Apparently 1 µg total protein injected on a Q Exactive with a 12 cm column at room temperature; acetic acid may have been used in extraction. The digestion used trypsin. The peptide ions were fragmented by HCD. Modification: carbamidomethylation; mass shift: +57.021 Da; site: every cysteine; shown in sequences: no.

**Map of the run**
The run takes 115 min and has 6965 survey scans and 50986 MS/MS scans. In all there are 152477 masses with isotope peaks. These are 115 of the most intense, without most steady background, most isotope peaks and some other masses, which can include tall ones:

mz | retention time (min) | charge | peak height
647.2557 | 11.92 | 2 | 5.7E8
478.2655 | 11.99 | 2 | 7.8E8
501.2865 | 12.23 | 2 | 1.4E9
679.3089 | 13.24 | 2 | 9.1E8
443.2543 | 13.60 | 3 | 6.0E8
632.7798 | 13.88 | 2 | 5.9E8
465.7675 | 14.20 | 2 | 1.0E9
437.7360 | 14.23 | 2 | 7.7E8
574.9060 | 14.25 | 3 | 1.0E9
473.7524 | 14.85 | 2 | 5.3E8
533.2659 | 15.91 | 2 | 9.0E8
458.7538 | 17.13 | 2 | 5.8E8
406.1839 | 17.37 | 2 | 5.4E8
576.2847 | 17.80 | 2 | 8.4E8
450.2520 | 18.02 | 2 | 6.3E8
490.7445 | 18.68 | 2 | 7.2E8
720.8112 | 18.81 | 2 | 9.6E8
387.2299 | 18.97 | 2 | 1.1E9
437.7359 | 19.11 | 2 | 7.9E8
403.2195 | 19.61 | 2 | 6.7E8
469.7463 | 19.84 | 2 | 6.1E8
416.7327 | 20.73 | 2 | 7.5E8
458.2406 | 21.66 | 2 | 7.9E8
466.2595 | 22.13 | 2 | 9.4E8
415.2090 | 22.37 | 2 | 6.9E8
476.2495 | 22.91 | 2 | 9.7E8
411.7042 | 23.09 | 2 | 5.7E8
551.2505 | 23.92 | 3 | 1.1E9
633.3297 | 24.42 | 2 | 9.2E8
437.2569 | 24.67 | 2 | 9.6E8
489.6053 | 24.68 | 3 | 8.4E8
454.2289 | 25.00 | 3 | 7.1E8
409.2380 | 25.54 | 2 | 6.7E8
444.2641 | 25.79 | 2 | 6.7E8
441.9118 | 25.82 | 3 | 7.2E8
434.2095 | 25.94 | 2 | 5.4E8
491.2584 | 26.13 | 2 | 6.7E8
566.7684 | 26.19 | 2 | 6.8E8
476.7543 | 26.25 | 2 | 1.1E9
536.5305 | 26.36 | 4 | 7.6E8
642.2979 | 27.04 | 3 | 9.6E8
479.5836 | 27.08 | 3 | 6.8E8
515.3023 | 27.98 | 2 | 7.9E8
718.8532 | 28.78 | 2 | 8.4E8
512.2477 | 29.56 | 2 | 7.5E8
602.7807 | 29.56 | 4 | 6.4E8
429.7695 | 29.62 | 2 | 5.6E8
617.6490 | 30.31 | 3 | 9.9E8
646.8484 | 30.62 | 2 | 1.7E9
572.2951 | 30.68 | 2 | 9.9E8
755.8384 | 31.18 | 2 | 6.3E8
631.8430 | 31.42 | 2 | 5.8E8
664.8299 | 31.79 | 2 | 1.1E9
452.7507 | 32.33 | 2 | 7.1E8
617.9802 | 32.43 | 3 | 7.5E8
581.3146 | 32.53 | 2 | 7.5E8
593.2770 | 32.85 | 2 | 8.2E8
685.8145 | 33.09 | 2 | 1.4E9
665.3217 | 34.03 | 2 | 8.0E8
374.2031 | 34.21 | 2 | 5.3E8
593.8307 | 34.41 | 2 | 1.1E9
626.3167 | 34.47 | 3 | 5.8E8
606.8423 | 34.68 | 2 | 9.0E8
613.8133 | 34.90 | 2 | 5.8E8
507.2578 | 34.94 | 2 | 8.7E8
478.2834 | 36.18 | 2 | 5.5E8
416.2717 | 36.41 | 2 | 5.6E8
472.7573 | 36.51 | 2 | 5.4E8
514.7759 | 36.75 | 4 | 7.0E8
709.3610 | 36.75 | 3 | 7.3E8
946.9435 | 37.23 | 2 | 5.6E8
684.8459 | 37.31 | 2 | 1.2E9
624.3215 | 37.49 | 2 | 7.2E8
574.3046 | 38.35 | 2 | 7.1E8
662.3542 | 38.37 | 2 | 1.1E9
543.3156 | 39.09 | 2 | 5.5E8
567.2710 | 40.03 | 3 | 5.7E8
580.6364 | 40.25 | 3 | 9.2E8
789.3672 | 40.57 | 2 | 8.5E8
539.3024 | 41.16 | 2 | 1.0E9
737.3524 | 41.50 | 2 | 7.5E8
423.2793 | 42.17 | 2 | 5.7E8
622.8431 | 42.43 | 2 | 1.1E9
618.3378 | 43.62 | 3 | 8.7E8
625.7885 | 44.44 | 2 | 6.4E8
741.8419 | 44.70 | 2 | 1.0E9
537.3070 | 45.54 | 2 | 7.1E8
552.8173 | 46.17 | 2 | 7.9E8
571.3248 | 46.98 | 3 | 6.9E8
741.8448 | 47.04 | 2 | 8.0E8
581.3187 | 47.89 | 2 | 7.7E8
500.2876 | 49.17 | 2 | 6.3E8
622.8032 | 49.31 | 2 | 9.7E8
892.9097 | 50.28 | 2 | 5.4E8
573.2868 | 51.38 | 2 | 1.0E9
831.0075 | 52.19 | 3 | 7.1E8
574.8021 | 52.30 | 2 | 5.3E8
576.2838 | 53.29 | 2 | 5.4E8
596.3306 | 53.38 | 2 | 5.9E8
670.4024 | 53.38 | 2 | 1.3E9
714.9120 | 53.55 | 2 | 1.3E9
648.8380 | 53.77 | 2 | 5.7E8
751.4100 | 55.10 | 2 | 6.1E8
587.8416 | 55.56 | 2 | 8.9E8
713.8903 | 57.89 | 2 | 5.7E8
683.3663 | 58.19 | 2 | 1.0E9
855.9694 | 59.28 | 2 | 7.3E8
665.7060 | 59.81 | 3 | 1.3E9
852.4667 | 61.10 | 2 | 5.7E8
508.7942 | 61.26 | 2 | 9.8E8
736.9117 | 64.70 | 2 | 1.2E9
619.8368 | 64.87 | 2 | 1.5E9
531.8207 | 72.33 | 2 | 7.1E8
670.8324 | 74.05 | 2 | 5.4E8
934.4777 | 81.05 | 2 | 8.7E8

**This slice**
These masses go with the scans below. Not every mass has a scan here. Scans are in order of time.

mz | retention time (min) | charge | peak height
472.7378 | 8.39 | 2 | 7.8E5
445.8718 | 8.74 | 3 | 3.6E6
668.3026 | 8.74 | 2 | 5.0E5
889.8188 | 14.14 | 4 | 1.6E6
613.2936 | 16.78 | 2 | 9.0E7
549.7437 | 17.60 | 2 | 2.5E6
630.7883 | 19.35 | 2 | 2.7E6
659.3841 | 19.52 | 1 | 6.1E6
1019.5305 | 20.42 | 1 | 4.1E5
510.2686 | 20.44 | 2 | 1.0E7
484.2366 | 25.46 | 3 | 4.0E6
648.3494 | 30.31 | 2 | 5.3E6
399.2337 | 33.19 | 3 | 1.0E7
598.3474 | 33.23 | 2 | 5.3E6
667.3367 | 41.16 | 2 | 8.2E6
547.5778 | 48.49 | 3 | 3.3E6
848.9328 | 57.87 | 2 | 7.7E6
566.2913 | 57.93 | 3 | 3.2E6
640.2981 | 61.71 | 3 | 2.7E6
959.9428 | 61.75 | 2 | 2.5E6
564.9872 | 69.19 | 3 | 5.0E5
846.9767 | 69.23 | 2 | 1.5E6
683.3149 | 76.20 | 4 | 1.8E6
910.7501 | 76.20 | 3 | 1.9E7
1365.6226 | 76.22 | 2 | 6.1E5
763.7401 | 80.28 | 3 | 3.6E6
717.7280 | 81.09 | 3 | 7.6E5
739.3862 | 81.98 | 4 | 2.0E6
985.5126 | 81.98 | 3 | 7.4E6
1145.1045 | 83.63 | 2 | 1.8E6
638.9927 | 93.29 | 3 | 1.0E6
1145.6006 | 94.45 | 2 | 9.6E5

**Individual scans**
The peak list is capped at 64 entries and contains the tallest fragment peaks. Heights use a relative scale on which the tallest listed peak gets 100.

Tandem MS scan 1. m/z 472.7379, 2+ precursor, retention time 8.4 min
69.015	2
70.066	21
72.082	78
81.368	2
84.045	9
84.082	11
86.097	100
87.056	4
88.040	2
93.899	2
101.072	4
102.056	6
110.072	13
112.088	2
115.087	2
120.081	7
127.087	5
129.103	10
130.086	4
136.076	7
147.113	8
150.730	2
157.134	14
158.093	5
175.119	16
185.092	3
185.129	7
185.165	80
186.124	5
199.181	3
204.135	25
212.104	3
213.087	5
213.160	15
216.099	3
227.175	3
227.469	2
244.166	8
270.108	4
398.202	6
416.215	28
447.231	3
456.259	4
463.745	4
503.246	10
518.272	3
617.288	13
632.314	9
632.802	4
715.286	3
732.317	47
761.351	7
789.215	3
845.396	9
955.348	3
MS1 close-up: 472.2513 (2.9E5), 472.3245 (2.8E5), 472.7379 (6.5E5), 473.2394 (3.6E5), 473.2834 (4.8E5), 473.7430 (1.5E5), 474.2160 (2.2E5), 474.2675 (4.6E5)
Top hit: VIDNSPDGK [0.99]
Peak labels:
mz,ion
70.066,imm(P)
72.082,imm(V)
84.082,imm(K-NH3)
86.097,imm(L/I)
87.056,imm(N)
88.040,imm(D)
129.103,y(1)-H2O
130.086,y(1)-NH3
147.113,y(1)
185.092,internal SP
185.165,a(2)
186.124,y(2)-H2O
204.135,y(2)
213.087,internal PD
213.160,b(2)
270.108,internal PDG
398.202,y(4)-H2O
416.215,y(4)
503.246,y(5)
617.288,y(6)
715.286,y(7)-NH3
732.317,y(7)
845.396,y(8)

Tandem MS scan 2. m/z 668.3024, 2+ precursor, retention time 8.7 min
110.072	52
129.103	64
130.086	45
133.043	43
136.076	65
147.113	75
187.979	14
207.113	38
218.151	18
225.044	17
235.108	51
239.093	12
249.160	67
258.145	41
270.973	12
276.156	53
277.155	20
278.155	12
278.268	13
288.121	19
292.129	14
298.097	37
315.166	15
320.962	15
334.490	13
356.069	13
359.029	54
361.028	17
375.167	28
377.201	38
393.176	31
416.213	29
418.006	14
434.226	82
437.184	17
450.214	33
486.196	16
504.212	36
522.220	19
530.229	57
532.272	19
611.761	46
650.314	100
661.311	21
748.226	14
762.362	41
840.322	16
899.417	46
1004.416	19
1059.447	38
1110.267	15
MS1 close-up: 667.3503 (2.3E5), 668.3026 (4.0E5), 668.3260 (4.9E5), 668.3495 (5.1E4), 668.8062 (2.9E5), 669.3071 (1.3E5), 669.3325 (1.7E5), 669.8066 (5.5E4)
Top hit: IYCHTEAENAK [0.99]
Peak labels:
mz,ion
110.072,imm(H)
129.103,y(1)-H2O
130.086,y(1)-NH3
133.043,imm(C(cam))
136.076,imm(Y)
147.113,y(1)
218.151,y(2)
249.160,a(2)
277.155,b(2)
298.097,internal CH
315.166,y(3)-NH3
437.184,b(3)
450.214,y(8)²⁺
530.229,y(9)²⁺
532.272,y(5)
611.761,y(10)²⁺
661.311,y(6)
762.362,y(7)
899.417,y(8)
1004.416,b(8)
1059.447,y(9)

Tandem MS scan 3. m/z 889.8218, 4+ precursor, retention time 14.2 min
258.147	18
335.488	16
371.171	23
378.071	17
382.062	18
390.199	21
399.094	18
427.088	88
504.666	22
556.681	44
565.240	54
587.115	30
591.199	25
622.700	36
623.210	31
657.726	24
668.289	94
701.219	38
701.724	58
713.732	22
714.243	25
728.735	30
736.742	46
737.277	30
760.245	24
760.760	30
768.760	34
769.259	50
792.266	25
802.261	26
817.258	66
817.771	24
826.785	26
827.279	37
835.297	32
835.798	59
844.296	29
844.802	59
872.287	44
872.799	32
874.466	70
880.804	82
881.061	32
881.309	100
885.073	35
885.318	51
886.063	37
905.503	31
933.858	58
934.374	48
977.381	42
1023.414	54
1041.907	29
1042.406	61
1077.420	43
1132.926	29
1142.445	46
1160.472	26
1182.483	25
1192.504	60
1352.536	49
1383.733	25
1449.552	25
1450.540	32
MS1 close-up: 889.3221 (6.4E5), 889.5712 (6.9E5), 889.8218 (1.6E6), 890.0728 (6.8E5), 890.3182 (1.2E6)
Top hit: CDCHNHSNSCEAESGSCICEHNTAGDTCER as its M+2 isotope [0.90]
Peak labels:
mz,ion
504.666,b(8)-NH3²⁺
556.681,b(9)²⁺
565.240,y(4)
701.219,b(11)²⁺
701.724,b(11)²⁺ isotope
736.742,b(12)²⁺
737.277,y(6)
792.266,b(13)-H2O²⁺
885.073,precursor-NH3⁴⁺
885.318,precursor-NH3⁴⁺ isotope
933.858,y(16)²⁺
977.381,y(17)²⁺
1023.414,y(9)
1041.907,y(18)²⁺
1042.406,y(18)²⁺ isotope
1077.420,y(19)²⁺
1132.926,y(20)-H2O²⁺
1142.445,y(10)-H2O
1160.472,y(10)
1449.552,y(12)

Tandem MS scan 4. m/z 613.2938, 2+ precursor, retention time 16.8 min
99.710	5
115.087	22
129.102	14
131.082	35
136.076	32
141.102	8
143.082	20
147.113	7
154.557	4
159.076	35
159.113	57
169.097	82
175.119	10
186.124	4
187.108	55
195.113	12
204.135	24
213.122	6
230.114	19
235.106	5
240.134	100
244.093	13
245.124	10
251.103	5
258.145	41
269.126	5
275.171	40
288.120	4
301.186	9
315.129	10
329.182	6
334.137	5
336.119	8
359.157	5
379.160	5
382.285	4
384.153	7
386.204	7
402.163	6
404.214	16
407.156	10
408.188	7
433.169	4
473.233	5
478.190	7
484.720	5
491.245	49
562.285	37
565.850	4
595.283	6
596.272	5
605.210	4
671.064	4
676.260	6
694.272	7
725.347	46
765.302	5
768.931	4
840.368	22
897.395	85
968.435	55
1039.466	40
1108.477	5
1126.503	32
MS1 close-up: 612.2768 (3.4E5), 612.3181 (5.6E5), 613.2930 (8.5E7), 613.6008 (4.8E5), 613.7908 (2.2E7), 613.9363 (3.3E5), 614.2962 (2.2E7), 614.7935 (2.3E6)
Top hit: VSAAGDYASEAGK [0.90]
Peak labels:
mz,ion
115.087,internal AA-CO
129.102,y(1)-H2O
131.082,internal SA-CO
136.076,imm(Y)
143.082,internal AA
147.113,y(1)
159.076,internal SA
159.113,a(2)
169.097,b(2)-H2O
186.124,y(2)-H2O
187.108,b(2)
204.135,y(2)
230.114,internal SAA
235.106,internal YA
240.134,b(3)-H2O
244.093,internal AGD
258.145,b(3)
275.171,y(3)
288.120,internal ASE
301.186,a(4)
315.129,internal AAGD
329.182,b(4)
336.119,internal GDY
359.157,internal ASEA
386.204,b(5)
404.214,y(4)
407.156,internal AGDY
473.233,y(5)-H2O
484.720,y(10)²⁺
491.245,y(5)
562.285,y(6)
725.347,y(7)
840.368,y(8)
897.395,y(9)
968.435,y(10)
1039.466,y(11)
1126.503,y(12)

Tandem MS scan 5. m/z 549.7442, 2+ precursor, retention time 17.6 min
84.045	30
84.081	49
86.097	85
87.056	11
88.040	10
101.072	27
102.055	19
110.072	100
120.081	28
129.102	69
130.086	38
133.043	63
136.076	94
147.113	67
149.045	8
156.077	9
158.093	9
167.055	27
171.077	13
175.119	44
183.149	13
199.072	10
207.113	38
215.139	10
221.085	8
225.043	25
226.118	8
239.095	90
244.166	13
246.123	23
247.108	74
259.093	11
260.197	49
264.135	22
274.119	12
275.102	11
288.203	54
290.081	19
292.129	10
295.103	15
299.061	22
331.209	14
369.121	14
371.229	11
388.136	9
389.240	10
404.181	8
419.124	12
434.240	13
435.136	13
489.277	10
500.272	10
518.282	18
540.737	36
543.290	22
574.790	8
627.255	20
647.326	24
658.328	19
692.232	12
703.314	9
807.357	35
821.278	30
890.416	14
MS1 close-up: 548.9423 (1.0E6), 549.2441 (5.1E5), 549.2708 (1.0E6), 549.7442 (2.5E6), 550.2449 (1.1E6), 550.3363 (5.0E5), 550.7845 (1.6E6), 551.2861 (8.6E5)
Top hit: QYCEEELK [0.99]
Peak labels:
mz,ion
84.045,imm(E-H2O)
84.081,imm(K-NH3)
86.097,imm(L/I)
101.072,a(1)
102.055,imm(E)
129.102,y(1)-H2O
130.086,y(1)-NH3
133.043,imm(C(cam))
136.076,imm(Y)
147.113,y(1)
260.197,y(2)
264.135,a(2)
274.119,b(2)-H2O
275.102,b(2)-NH3
292.129,b(2)
371.229,y(3)-H2O
388.136,internal EEE
389.240,y(3)
404.181,y(6)²⁺
419.124,internal CEE
435.136,b(3)-NH3
500.272,y(4)-H2O
518.282,y(4)
540.737,precursor-H2O²⁺
647.326,y(5)
692.232,b(5)-H2O
807.357,y(6)
821.278,b(6)-H2O

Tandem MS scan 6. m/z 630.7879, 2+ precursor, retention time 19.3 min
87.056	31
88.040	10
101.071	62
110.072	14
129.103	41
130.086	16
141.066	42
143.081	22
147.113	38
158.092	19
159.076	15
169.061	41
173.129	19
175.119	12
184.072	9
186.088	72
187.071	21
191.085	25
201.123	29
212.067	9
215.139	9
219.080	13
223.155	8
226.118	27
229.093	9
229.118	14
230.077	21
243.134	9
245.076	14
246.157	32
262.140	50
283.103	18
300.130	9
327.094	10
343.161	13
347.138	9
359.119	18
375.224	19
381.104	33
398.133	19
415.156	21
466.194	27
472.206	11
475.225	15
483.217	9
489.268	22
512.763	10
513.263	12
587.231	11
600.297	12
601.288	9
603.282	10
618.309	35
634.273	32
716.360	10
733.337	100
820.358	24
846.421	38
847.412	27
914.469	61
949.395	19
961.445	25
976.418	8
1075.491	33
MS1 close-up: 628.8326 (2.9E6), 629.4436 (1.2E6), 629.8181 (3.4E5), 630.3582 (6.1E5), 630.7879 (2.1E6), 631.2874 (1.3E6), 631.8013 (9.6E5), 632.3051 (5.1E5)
Top hit: ANNDIDENLDK [0.99]
Peak labels:
mz,ion
87.056,imm(N)
88.040,imm(D)
129.103,y(1)-H2O
130.086,y(1)-NH3
147.113,y(1)
158.092,a(2)
169.061,b(2)-NH3
186.088,b(2)
201.123,internal DI-CO
229.093,internal NN
229.118,internal DI
230.077,internal ND
245.076,internal DE
262.140,y(2)
283.103,b(3)-NH3
300.130,b(3)
343.161,internal NDI
359.119,internal DEN
375.224,y(3)
398.133,b(4)-NH3
415.156,b(4)
472.206,internal IDEN
489.268,y(4)
600.297,y(5)-H2O
601.288,y(5)-NH3
618.309,y(5)
733.337,y(6)
846.421,y(7)
961.445,y(8)
1075.491,y(9)

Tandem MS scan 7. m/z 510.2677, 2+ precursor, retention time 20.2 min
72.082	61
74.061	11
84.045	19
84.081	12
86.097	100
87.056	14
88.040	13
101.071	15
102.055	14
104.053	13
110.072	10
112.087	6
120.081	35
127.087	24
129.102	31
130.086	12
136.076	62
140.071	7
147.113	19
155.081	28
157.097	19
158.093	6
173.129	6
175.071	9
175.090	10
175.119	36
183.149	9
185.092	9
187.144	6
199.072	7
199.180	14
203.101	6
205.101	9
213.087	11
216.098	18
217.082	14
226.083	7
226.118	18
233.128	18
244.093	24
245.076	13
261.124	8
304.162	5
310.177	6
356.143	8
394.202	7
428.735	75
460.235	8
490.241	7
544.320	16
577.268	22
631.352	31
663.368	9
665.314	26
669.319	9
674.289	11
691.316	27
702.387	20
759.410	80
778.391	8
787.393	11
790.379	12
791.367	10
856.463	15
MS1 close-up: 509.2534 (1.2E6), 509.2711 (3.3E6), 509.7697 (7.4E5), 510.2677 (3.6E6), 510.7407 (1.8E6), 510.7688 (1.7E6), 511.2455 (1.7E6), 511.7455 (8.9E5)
Top hit: YPGASGVNVR [0.99]
Peak labels:
mz,ion
72.082,imm(V)
87.056,imm(N)
112.087,imm(R-NH3)
136.076,imm(Y)
158.093,y(1)-NH3
175.119,y(1)
216.098,internal GAS
226.118,internal PGA
233.128,a(2)
261.124,b(2)
428.735,y(9)²⁺
544.320,y(5)
631.352,y(6)
702.387,y(7)
759.410,y(8)
856.463,y(9)

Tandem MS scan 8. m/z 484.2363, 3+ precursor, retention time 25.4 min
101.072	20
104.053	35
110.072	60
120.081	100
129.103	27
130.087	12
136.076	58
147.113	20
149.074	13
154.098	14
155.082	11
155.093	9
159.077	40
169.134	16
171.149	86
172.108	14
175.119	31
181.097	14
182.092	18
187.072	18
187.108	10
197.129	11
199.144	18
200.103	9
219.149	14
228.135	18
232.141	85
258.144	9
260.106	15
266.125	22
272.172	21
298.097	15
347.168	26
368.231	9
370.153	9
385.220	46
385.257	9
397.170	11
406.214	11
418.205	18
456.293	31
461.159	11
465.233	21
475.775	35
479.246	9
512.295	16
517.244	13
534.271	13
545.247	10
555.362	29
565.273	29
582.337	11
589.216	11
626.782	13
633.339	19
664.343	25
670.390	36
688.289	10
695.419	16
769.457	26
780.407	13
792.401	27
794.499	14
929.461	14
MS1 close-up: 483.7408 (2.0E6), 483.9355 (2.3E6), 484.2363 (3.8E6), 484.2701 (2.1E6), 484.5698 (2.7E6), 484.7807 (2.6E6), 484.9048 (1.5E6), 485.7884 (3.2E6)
Top hit: VVYCHQVFAN[+0.9840]GR [0.99]
Peak labels:
mz,ion
101.072,imm(Q)
110.072,imm(H)
120.081,imm(F)
136.076,imm(Y)
159.077,internal AN[+0.9840]-CO
171.149,a(2)
175.119,y(1)
187.072,internal AN[+0.9840]
199.144,b(2)
228.135,internal QV
232.141,y(2)
266.125,internal HQ
298.097,internal CH
347.168,y(3)
418.205,y(4)
461.159,internal YCH
465.233,y(8)²⁺
545.247,y(9)²⁺
565.273,y(5)
589.216,internal YCHQ
626.782,y(10)²⁺
664.343,y(6)
792.401,y(7)
929.461,y(8)

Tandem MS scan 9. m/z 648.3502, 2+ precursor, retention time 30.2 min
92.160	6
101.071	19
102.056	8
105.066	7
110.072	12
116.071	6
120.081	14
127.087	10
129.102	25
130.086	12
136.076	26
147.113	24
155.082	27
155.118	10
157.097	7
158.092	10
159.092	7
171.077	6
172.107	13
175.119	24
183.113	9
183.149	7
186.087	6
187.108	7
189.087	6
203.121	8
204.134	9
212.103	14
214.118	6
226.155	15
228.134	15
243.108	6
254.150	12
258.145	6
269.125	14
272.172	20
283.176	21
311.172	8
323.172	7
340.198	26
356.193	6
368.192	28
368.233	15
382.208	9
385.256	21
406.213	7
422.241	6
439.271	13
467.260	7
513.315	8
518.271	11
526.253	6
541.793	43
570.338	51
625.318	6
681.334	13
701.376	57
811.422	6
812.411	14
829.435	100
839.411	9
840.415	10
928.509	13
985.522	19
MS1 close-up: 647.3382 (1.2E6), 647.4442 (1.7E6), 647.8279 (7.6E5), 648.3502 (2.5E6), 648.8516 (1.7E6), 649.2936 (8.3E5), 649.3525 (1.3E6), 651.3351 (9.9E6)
Top hit: VGGPGVQMGGAPIR [0.99]
Peak labels:
mz,ion
101.071,imm(Q)
127.087,internal GP-CO
129.102,a(2)
155.082,internal GP
157.097,b(2)
158.092,y(1)-NH3
175.119,y(1)
186.087,internal GGA
212.103,internal GGP
214.118,b(3)
228.134,internal VQ
254.150,internal PGV
269.125,internal GGPG
283.176,a(4)
311.172,b(4)
340.198,a(5)
368.192,b(5)
368.233,y(3)-NH3
382.208,internal PGVQ
385.256,y(3)
439.271,y(4)-NH3
467.260,b(6)
513.315,y(5)
541.793,y(11)²⁺
570.338,y(6)
701.376,y(7)
812.411,y(8)-NH3
829.435,y(8)
928.509,y(9)
985.522,y(10)

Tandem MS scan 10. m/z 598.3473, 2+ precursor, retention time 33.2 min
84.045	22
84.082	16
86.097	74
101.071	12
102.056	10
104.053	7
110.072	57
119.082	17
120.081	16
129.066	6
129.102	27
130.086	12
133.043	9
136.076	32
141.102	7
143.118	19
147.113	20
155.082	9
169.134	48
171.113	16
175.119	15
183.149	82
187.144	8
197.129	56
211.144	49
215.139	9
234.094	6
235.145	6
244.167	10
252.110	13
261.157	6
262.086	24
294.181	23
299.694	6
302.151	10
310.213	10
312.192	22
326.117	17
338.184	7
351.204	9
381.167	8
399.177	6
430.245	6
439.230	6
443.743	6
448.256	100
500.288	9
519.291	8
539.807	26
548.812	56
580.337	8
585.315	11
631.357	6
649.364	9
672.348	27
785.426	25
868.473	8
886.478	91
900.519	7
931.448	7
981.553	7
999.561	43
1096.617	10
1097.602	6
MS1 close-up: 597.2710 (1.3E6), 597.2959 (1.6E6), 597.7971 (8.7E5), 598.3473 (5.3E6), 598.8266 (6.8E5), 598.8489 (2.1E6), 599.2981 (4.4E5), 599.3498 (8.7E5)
Top hit: VPLTLSHPGFK [0.99]
Peak labels:
mz,ion
84.082,imm(K-NH3)
86.097,imm(L/I)
110.072,imm(H)
120.081,imm(F)
129.102,y(1)-H2O
130.086,y(1)-NH3
147.113,y(1)
155.082,internal PG
169.134,a(2)
183.149,internal PL-CO
187.144,internal LT-CO
197.129,b(2)
211.144,internal PL
215.139,internal LT
294.181,y(2)
302.151,internal PGF
310.213,b(3)
312.192,internal PLT
338.184,internal LSH
351.204,y(3)
430.245,y(4)-H2O
439.230,internal TLSH
443.743,y(8)²⁺
448.256,y(4)
500.288,y(9)²⁺
539.807,y(10)-H2O²⁺
548.812,y(10)²⁺
585.315,y(5)
649.364,internal PLTLSH
672.348,y(6)
785.426,y(7)
868.473,y(8)-H2O
886.478,y(8)
981.553,y(9)-H2O
999.561,y(9)
1096.617,y(10)

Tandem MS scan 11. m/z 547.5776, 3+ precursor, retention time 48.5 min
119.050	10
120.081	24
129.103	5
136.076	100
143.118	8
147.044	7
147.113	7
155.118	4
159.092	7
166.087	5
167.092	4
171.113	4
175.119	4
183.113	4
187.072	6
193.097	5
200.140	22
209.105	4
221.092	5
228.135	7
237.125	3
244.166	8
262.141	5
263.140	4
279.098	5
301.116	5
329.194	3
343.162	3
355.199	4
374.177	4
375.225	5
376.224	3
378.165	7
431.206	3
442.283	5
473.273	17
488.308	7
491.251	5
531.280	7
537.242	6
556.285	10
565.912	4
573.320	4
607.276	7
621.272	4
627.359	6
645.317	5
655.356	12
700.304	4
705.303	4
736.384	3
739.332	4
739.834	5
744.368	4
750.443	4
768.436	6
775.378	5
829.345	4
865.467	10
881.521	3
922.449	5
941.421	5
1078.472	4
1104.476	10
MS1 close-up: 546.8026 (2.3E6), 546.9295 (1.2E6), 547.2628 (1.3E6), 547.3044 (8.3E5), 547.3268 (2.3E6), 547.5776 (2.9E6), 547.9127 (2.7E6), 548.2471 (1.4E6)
Top hit: YGENVHYEAFGHAF [0.90]
Peak labels:
mz,ion
120.081,imm(F)
136.076,imm(Y)
166.087,y(1)
193.097,a(2)
221.092,b(2)
237.125,y(2)
301.116,internal GEN
343.162,internal ENV
374.177,y(3)
431.206,y(4)
700.304,b(6)
739.332,y(13)²⁺
739.834,y(13)²⁺ isotope
941.421,y(8)
1078.472,y(9)

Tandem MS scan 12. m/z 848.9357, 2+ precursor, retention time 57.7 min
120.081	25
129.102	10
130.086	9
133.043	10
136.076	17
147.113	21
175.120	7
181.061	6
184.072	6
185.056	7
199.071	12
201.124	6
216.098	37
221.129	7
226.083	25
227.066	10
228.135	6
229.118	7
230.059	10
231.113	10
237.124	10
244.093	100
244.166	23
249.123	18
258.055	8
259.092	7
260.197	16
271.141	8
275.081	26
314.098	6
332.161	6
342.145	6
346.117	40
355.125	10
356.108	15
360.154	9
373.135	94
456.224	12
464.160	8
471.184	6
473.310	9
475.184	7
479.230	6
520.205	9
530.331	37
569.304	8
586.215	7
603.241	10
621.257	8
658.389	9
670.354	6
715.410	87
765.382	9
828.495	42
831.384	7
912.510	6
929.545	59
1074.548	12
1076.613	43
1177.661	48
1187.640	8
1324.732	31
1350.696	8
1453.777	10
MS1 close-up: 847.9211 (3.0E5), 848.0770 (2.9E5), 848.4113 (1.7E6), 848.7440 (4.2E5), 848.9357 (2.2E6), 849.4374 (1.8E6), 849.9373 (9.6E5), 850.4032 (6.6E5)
Top hit: NEEFTFTLGQGNVIK [0.99]
Peak labels:
mz,ion
120.081,imm(F)
129.102,y(1)-H2O
130.086,y(1)-NH3
147.113,y(1)
216.098,a(2)
221.129,internal FT-CO
226.083,b(2)-H2O
227.066,b(2)-NH3
231.113,internal FT-H2O
244.093,b(2)
249.123,internal FT
259.092,internal EE
260.197,y(2)
271.141,internal GNV
355.125,b(3)-H2O
356.108,b(3)-NH3
373.135,b(3)
473.310,y(4)
520.205,b(4)
530.331,y(5)
603.241,b(5)-H2O
621.257,b(5)
658.389,y(6)
715.410,y(7)
828.495,y(8)
912.510,y(9)-NH3
929.545,y(9)
1076.613,y(10)
1177.661,y(11)
1324.732,y(12)
1453.777,y(13)

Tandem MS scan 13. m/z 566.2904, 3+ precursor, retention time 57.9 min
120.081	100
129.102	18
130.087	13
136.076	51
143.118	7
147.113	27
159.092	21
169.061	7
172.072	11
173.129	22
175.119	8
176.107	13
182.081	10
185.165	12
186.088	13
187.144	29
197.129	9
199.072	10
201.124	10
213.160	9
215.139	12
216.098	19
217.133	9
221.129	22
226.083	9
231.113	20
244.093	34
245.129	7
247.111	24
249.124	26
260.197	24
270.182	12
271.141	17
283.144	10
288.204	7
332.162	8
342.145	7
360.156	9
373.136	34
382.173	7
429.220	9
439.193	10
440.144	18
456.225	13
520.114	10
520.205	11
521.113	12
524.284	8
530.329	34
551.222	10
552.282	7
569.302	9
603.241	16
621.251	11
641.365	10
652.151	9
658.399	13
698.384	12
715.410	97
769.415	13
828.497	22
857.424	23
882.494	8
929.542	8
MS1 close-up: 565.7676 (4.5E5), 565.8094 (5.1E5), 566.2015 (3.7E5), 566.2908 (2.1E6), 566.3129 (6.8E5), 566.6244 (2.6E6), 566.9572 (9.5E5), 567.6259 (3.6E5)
Same neutral mass as scan 12, at another charge and at about the same time. Recurring here: that scan's b(4), b(5), y(1), y(2), y(5), y(7), y(8) and y(9).
Top hit: NEEFTFTLGQGNVIK [0.99]
Peak labels:
mz,ion
120.081,imm(F)
129.102,y(1)-H2O
130.087,y(1)-NH3
147.113,y(1)
172.072,internal GN
185.165,internal VI-CO
186.088,internal GQ
187.144,internal TL-CO
197.129,internal TL-H2O
213.160,internal VI
215.139,internal TL
216.098,a(2)
221.129,internal FT-CO
226.083,b(2)-H2O
231.113,internal FT-H2O
244.093,b(2)
249.124,internal FT
260.197,y(2)
271.141,internal GNV
373.136,b(3)
520.205,b(4)
530.329,y(5)
603.241,b(5)-H2O
621.251,b(5)
641.365,y(6)-NH3
698.384,y(7)-NH3
715.410,y(7)
828.497,y(8)
929.542,y(9)

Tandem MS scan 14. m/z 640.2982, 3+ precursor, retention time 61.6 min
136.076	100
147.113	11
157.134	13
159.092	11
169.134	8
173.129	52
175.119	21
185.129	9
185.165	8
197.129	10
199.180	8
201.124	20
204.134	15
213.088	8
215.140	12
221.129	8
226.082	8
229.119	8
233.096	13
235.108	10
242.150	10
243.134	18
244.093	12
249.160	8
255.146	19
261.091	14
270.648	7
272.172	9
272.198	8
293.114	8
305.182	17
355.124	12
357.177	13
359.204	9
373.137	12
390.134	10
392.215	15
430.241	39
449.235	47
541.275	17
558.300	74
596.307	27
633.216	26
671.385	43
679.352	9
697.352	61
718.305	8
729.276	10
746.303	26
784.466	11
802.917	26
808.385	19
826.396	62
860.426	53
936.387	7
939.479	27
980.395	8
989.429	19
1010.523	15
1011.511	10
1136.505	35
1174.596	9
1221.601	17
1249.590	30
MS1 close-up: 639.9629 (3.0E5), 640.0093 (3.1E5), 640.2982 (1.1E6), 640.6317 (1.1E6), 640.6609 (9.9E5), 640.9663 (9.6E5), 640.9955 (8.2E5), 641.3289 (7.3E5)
Top hit: MEENEIYAIETFGSTGK [0.99]
Peak labels:
mz,ion
136.076,imm(Y)
147.113,y(1)
157.134,internal AI-CO
185.129,internal AI
204.134,y(2)
215.140,internal EI-CO
226.082,internal EN-H2O
233.096,a(2)
235.108,internal YA
243.134,internal EI
244.093,internal EN
261.091,b(2)
305.182,y(3)
355.124,internal EEN-H2O
357.177,internal NEI
373.137,internal EEN
390.134,b(3)
392.215,y(4)
449.235,y(5)
596.307,y(6)
633.216,b(5)
697.352,y(7)
718.305,a(6)
729.276,b(6)-NH3
746.303,b(6)
808.385,y(8)-H2O
826.396,y(8)
939.479,y(9)
980.395,b(8)
1010.523,y(10)

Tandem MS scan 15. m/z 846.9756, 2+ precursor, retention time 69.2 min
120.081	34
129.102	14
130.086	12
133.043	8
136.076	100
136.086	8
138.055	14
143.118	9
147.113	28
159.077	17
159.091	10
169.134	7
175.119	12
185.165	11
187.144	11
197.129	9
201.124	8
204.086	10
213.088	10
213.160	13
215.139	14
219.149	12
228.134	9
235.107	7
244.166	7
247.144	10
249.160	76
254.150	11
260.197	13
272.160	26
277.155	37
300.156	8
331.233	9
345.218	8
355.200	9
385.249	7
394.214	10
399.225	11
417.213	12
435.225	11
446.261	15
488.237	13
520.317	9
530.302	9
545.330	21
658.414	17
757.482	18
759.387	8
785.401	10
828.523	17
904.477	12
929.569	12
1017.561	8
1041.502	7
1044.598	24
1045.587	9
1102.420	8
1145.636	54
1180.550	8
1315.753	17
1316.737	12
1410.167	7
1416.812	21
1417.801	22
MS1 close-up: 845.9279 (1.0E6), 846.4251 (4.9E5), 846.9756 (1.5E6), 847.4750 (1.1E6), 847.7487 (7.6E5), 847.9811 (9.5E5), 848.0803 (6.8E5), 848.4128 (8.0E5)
Top hit: YLTGLTDTAVIVDAIK [0.99]
Peak labels:
mz,ion
129.102,y(1)-H2O
130.086,y(1)-NH3
136.076,imm(Y)
147.113,y(1)
159.077,internal TG
185.165,internal VI-CO
187.144,internal LT-CO
197.129,internal LT-H2O
213.160,internal VI
215.139,internal LT
249.160,a(2)
254.150,internal LTG-H2O
260.197,y(2)
272.160,internal LTG
277.155,b(2)
300.156,internal DAI
331.233,y(3)
399.225,internal IVDA
417.213,b(4)-H2O
435.225,b(4)
446.261,y(4)
530.302,b(5)-H2O
545.330,y(5)
658.414,y(6)
757.482,y(7)
828.523,y(8)
929.569,y(9)
1044.598,y(10)
1145.636,y(11)
1315.753,y(13)
1416.812,y(14)

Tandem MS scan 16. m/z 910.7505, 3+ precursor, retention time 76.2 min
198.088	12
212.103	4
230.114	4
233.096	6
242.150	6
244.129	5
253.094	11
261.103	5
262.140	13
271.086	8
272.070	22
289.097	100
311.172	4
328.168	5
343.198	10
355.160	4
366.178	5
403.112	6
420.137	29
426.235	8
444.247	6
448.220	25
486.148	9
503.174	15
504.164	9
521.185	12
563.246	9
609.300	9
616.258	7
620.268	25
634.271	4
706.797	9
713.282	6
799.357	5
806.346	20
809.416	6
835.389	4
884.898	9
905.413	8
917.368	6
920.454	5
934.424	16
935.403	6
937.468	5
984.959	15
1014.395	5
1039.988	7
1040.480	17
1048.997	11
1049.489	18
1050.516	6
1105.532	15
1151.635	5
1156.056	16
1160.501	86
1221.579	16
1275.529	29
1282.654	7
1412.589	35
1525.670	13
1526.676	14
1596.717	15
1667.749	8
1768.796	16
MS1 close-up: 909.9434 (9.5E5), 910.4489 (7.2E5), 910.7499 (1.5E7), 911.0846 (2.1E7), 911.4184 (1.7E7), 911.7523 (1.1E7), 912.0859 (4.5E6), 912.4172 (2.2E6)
Top hit: CQMTLQTVTAALHDPEQWGDWDK [0.99]
Peak labels:
mz,ion
212.103,internal QT-H2O
230.114,internal QT
233.096,internal MT
242.150,internal LQ
244.129,y(2)-H2O
253.094,internal HD
261.103,a(2)
262.140,y(2)
271.086,b(2)-H2O
272.070,b(2)-NH3
289.097,b(2)
343.198,internal TLQ
355.160,internal PEQ
366.178,internal LHD
403.112,b(3)-NH3
420.137,b(3)
444.247,internal TLQT
448.220,y(3)
503.174,b(4)-H2O
504.164,b(4)-NH3
521.185,b(4)
563.246,y(4)
616.258,b(5)-H2O
620.268,y(5)
634.271,b(5)
706.797,y(11)²⁺
806.346,y(6)
884.898,y(15)²⁺
984.959,y(17)²⁺
1039.988,y(18)-H2O²⁺
1040.480,y(18)-NH3²⁺
1048.997,y(18)²⁺
1049.489,y(18)²⁺ isotope
1105.532,y(19)²⁺
1156.056,y(20)²⁺
1160.501,y(9)
1221.579,y(21)²⁺
1275.529,y(10)
1412.589,y(11)
1525.670,y(12)
1526.676,y(12) isotope
1596.717,y(13)
1667.749,y(14)
1768.796,y(15)

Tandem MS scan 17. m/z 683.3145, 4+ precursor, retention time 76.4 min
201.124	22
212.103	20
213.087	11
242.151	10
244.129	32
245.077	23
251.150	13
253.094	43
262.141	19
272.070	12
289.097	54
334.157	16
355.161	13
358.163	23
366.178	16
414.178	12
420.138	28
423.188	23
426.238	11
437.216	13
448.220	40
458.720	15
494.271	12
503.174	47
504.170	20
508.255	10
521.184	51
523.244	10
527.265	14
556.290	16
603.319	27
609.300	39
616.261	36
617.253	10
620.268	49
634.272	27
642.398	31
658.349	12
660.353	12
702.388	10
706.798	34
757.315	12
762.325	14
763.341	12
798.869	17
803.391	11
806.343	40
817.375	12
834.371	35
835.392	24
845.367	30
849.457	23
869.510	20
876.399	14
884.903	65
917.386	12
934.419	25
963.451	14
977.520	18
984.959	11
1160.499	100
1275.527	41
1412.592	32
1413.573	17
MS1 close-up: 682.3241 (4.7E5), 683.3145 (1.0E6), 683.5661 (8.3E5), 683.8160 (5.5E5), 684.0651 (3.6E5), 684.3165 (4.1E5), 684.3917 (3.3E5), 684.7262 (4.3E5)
Same neutral mass as scan 16, at another charge and at about the same time. Recurring here: scan 16's y(5), y(6), y(9), y(10), y(11), y(11)²⁺, y(15)²⁺ and y(17)²⁺.
Top hit: CQMTLQTVTAALHDPEQWGDWDK [0.99]
Peak labels:
mz,ion
201.124,internal TV
213.087,internal DP
242.151,internal LQ
244.129,y(2)-H2O
251.150,internal LH
253.094,internal HD
262.141,y(2)
272.070,b(2)-NH3
289.097,b(2)
355.161,internal PEQ
366.178,internal LHD
420.138,b(3)
437.216,internal ALHD
448.220,y(3)
503.174,b(4)-H2O
521.184,b(4)
616.261,b(5)-H2O
620.268,y(5)
634.272,b(5)
706.798,y(11)²⁺
762.325,b(6)
763.341,y(12)²⁺
798.869,y(13)²⁺
806.343,y(6)
834.371,y(14)²⁺
845.367,b(7)-H2O
876.399,y(15)-NH3²⁺
884.903,y(15)²⁺
917.386,y(7)-NH3
934.419,y(7)
984.959,y(17)²⁺
1160.499,y(9)
1275.527,y(10)
1412.592,y(11)

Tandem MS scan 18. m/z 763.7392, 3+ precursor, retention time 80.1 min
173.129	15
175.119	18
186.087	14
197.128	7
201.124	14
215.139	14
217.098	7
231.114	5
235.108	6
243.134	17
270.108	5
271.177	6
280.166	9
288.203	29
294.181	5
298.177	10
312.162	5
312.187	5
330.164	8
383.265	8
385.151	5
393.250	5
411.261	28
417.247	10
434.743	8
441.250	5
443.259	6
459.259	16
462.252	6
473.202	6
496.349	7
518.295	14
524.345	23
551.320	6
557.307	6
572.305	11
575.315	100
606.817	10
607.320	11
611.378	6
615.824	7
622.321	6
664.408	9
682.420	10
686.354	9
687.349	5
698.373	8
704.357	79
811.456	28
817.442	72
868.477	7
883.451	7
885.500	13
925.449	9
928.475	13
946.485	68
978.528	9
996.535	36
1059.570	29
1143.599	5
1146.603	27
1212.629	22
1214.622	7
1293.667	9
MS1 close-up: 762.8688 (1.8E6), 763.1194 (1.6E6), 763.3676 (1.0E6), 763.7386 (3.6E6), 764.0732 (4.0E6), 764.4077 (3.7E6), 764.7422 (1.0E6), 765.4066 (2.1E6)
Top hit: IPTVISAEGQFSLELEGTELR [0.98]
Peak labels:
mz,ion
173.129,internal TV-CO
175.119,y(1)
186.087,internal GQ
201.124,internal TV
215.139,internal LE-CO
217.098,internal FS-H2O
235.108,internal FS
243.134,internal LE
271.177,y(2)-NH3
280.166,internal PTV-H2O
288.203,y(2)
294.181,b(3)-H2O
298.177,internal PTV
330.164,internal SLE
383.265,a(4)
393.250,b(4)-H2O
411.261,b(4)
417.247,y(3)
496.349,a(5)
518.295,y(4)
524.345,b(5)
557.307,y(5)-H2O
575.315,y(5)
611.378,b(6)
664.408,b(7)-H2O
682.420,b(7)
686.354,y(6)-H2O
704.357,y(6)
811.456,b(8)
817.442,y(7)
868.477,b(9)
928.475,y(8)-H2O
946.485,y(8)
978.528,b(10)-H2O
996.535,b(10)
1059.570,y(9)
1143.599,b(11)
1146.603,y(10)
1212.629,b(12)-H2O
1293.667,y(11)

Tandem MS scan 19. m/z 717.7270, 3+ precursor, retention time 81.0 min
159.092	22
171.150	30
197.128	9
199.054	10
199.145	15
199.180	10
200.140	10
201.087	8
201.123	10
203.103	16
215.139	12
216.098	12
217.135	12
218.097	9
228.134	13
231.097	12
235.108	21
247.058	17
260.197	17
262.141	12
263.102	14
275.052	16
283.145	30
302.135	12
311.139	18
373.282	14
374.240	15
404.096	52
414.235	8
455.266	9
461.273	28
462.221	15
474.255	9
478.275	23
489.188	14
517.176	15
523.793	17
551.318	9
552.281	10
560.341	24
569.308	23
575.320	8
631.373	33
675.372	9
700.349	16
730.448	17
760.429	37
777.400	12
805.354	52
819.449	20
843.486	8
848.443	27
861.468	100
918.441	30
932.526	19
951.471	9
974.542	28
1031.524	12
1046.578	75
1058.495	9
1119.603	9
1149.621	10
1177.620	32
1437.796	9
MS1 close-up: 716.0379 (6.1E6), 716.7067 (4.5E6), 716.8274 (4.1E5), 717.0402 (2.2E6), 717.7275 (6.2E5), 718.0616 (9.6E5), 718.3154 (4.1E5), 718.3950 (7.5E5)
Top hit: VVAAHPPFINMITEAVSNLK [0.99]
Peak labels:
mz,ion
171.150,a(2)
197.128,internal IT-H2O
199.145,b(2)
200.140,internal IN-CO
201.087,internal EA
203.103,internal TE-CO
215.139,internal IT
228.134,internal IN
231.097,internal TE
260.197,y(2)
302.135,internal TEA
374.240,y(3)
414.235,internal VSNL
455.266,internal PPFI
461.273,y(4)
478.275,b(5)
523.793,b(10)²⁺
560.341,y(5)
569.308,internal PPFIN
631.373,y(6)
700.349,internal PPFINM
760.429,y(7)
819.449,b(8)
861.468,y(8)
932.526,b(9)
974.542,y(9)
1046.578,b(10)
1149.621,a(11)
1177.620,b(11)

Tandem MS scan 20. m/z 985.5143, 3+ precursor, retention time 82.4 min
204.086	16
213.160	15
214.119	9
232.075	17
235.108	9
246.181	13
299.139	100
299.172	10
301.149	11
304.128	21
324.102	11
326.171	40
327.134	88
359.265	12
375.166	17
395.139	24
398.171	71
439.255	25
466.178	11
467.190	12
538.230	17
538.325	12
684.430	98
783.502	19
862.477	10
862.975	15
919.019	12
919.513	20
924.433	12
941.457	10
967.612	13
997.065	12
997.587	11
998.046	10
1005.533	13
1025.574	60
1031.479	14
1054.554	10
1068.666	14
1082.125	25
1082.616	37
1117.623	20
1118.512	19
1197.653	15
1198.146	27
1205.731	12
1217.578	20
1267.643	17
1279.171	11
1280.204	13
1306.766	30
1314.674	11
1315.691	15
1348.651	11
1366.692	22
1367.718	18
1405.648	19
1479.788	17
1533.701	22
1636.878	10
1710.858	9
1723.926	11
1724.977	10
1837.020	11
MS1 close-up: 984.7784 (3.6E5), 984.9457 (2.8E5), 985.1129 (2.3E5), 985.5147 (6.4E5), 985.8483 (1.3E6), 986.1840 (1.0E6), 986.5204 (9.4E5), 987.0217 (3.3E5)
Top hit: YYAYCALGGVLSCGITHTAIVPLDLVK [0.99]
Peak labels:
mz,ion
213.160,internal VL
214.119,internal GGV
232.075,internal CA
235.108,internal YA
246.181,y(2)
299.139,a(2)
299.172,internal ALGG
324.102,internal YC
326.171,internal PLD
327.134,b(2)
359.265,y(3)
395.139,internal AYC
398.171,b(3)
439.255,internal PLDL
466.178,internal AYCA
538.325,internal PLDLV
684.430,y(6)
783.502,y(7)
862.477,y(16)²⁺
862.975,y(16)²⁺ isotope
919.019,y(17)²⁺
919.513,y(17)²⁺ isotope
967.612,y(9)
997.065,y(19)²⁺
1025.574,y(20)²⁺
1068.666,y(10)
1082.125,y(21)²⁺
1117.623,y(22)²⁺
1118.512,b(10)
1197.653,y(23)²⁺
1198.146,y(23)²⁺ isotope
1205.731,y(11)
1279.171,y(24)²⁺
1306.766,y(12)
1314.674,y(25)²⁺
1636.878,y(15)
1723.926,y(16)
1837.020,y(17)

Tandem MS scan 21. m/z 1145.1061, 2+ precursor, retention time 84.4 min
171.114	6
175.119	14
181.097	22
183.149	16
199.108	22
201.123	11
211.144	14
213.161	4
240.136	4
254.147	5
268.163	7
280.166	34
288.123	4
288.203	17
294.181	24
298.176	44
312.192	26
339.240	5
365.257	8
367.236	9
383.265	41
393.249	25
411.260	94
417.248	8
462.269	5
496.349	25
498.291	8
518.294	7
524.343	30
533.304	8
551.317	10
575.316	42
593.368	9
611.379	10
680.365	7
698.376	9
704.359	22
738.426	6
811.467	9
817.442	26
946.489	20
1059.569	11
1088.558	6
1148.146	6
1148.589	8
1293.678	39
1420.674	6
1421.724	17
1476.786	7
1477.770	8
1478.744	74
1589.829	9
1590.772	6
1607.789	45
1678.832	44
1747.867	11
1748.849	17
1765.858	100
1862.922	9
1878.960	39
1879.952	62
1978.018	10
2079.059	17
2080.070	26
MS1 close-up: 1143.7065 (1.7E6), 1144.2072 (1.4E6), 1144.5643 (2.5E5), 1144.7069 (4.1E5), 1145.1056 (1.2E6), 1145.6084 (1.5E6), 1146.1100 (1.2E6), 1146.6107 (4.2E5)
Same neutral mass as scan 18, in a different charge state, but 4 min later. Recurring here: that scan's y(3), y(4), y(5), y(6), y(7), y(8), y(9) and y(11).
Top hit: IPTVISAEGQFSLELEGTELR [0.99]
Peak labels:
mz,ion
171.114,internal PT-CO
175.119,y(1)
181.097,internal PT-H2O
183.149,a(2)
199.108,internal PT
201.123,internal TV
211.144,b(2)
213.161,internal VI
280.166,internal PTV-H2O
288.203,y(2)
294.181,b(3)-H2O
298.176,internal PTV
312.192,b(3)
383.265,a(4)
393.249,b(4)-H2O
411.260,b(4)
417.248,y(3)
496.349,a(5)
498.291,internal PTVIS
518.294,y(4)
524.343,b(5)
575.316,y(5)
593.368,b(6)-H2O
611.379,b(6)
704.359,y(6)
811.467,b(8)
817.442,y(7)
946.489,y(8)
1059.569,y(9)
1088.558,y(20)²⁺
1293.678,y(11)
1421.724,y(12)
1478.744,y(13)
1590.772,y(14)-NH3
1607.789,y(14)
1678.832,y(15)
1747.867,y(16)-H2O
1748.849,y(16)-NH3
1765.858,y(16)
1878.960,y(17)
1879.952,y(17) isotope
1978.018,y(18)
2079.059,y(19)
2080.070,y(19) isotope

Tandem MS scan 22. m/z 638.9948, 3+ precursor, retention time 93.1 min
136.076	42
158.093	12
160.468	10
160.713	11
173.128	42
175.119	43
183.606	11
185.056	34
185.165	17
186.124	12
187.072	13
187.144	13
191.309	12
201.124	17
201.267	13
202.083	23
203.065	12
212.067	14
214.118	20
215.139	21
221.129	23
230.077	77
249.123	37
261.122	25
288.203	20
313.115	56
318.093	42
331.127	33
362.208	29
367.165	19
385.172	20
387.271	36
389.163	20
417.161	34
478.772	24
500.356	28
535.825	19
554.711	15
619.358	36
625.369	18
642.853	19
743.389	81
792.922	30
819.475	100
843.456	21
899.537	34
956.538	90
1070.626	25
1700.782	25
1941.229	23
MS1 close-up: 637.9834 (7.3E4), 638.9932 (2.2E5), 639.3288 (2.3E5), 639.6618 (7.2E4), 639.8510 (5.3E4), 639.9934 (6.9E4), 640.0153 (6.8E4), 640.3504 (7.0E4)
Top hit: DNTVSDDVLHSLSMLLR [0.99]
Peak labels:
mz,ion
158.093,y(1)-NH3
173.128,internal TV-CO
175.119,y(1)
185.056,internal SD-H2O
201.124,internal TV
202.083,a(2)
203.065,internal SD
212.067,b(2)-H2O
230.077,b(2)
288.203,y(2)
313.115,b(3)-H2O
318.093,internal SDD
331.127,b(3)
417.161,internal VSDD
478.772,y(8)²⁺
619.358,y(5)
743.389,y(13)²⁺
792.922,y(14)²⁺
819.475,y(7)
843.456,y(15)²⁺
956.538,y(8)

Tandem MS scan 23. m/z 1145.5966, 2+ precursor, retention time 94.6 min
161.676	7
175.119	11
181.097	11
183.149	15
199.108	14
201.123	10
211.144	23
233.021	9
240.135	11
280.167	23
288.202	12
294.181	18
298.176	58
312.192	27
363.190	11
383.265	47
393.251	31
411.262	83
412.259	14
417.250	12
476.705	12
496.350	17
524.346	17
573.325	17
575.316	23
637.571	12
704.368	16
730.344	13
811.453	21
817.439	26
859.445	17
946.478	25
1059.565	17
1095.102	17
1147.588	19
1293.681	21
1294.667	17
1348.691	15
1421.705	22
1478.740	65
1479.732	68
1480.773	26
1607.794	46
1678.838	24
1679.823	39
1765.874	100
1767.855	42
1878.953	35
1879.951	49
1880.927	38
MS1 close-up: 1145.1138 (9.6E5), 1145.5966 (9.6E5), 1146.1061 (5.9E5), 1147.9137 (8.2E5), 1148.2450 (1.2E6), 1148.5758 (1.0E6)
Top hit: IPTVISAEGQFSLELEGTELR as its M+1 isotope [0.90]
Peak labels:
mz,ion
175.119,y(1)
181.097,internal PT-H2O
183.149,a(2)
199.108,internal PT
201.123,internal TV
211.144,b(2)
280.167,internal PTV-H2O
288.202,y(2)
294.181,b(3)-H2O
298.176,internal PTV
312.192,b(3)
383.265,a(4)
393.251,b(4)-H2O
411.262,b(4)
417.250,y(3)
496.350,a(5)
524.346,b(5)
575.316,y(5)
704.368,y(6)
811.453,b(8)
817.439,y(7)
946.478,y(8)
1059.565,y(9)
1293.681,y(11)
1421.705,y(12)
1478.740,y(13)
1479.732,y(13) isotope
1607.794,y(14)
1678.838,y(15)
1765.874,y(16)
1878.953,y(17)
1879.951,y(17) isotope

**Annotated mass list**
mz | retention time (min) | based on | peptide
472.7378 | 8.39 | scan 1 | VIDNSPDGK
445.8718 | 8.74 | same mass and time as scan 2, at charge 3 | IYCHTEAENAK
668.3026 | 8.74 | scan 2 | IYCHTEAENAK
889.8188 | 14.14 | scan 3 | CDCHNHSNSCEAESGSCICEHNTAGDTCER as its M+2 isotope
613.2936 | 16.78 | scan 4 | VSAAGDYASEAGK
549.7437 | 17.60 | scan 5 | QYCEEELK
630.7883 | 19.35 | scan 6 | ANNDIDENLDK
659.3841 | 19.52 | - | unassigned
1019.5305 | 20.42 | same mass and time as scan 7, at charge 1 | YPGASGVNVR
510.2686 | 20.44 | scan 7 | YPGASGVNVR
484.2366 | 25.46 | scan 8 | VVYCHQVFAN[+0.9840]GR
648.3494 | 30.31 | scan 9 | VGGPGVQMGGAPIR
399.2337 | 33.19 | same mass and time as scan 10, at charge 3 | VPLTLSHPGFK
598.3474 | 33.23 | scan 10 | VPLTLSHPGFK
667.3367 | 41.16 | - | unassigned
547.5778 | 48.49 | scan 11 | YGENVHYEAFGHAF
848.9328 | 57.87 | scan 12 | NEEFTFTLGQGNVIK
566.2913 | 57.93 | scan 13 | NEEFTFTLGQGNVIK
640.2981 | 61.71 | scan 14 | MEENEIYAIETFGSTGK
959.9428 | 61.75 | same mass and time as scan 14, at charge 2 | MEENEIYAIETFGSTGK
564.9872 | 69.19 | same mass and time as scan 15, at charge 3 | YLTGLTDTAVIVDAIK
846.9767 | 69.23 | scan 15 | YLTGLTDTAVIVDAIK
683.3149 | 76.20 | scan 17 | CQMTLQTVTAALHDPEQWGDWDK
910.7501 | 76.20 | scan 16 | CQMTLQTVTAALHDPEQWGDWDK
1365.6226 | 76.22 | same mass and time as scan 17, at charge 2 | CQMTLQTVTAALHDPEQWGDWDK
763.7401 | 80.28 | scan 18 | IPTVISAEGQFSLELEGTELR
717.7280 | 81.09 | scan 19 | VVAAHPPFINMITEAVSNLK
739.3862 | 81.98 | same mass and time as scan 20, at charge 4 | YYAYCALGGVLSCGITHTAIVPLDLVK
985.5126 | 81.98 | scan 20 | YYAYCALGGVLSCGITHTAIVPLDLVK
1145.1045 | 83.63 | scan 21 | IPTVISAEGQFSLELEGTELR
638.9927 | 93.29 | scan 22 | DNTVSDDVLHSLSMLLR
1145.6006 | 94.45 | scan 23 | IPTVISAEGQFSLELEGTELR as its M+1 isotope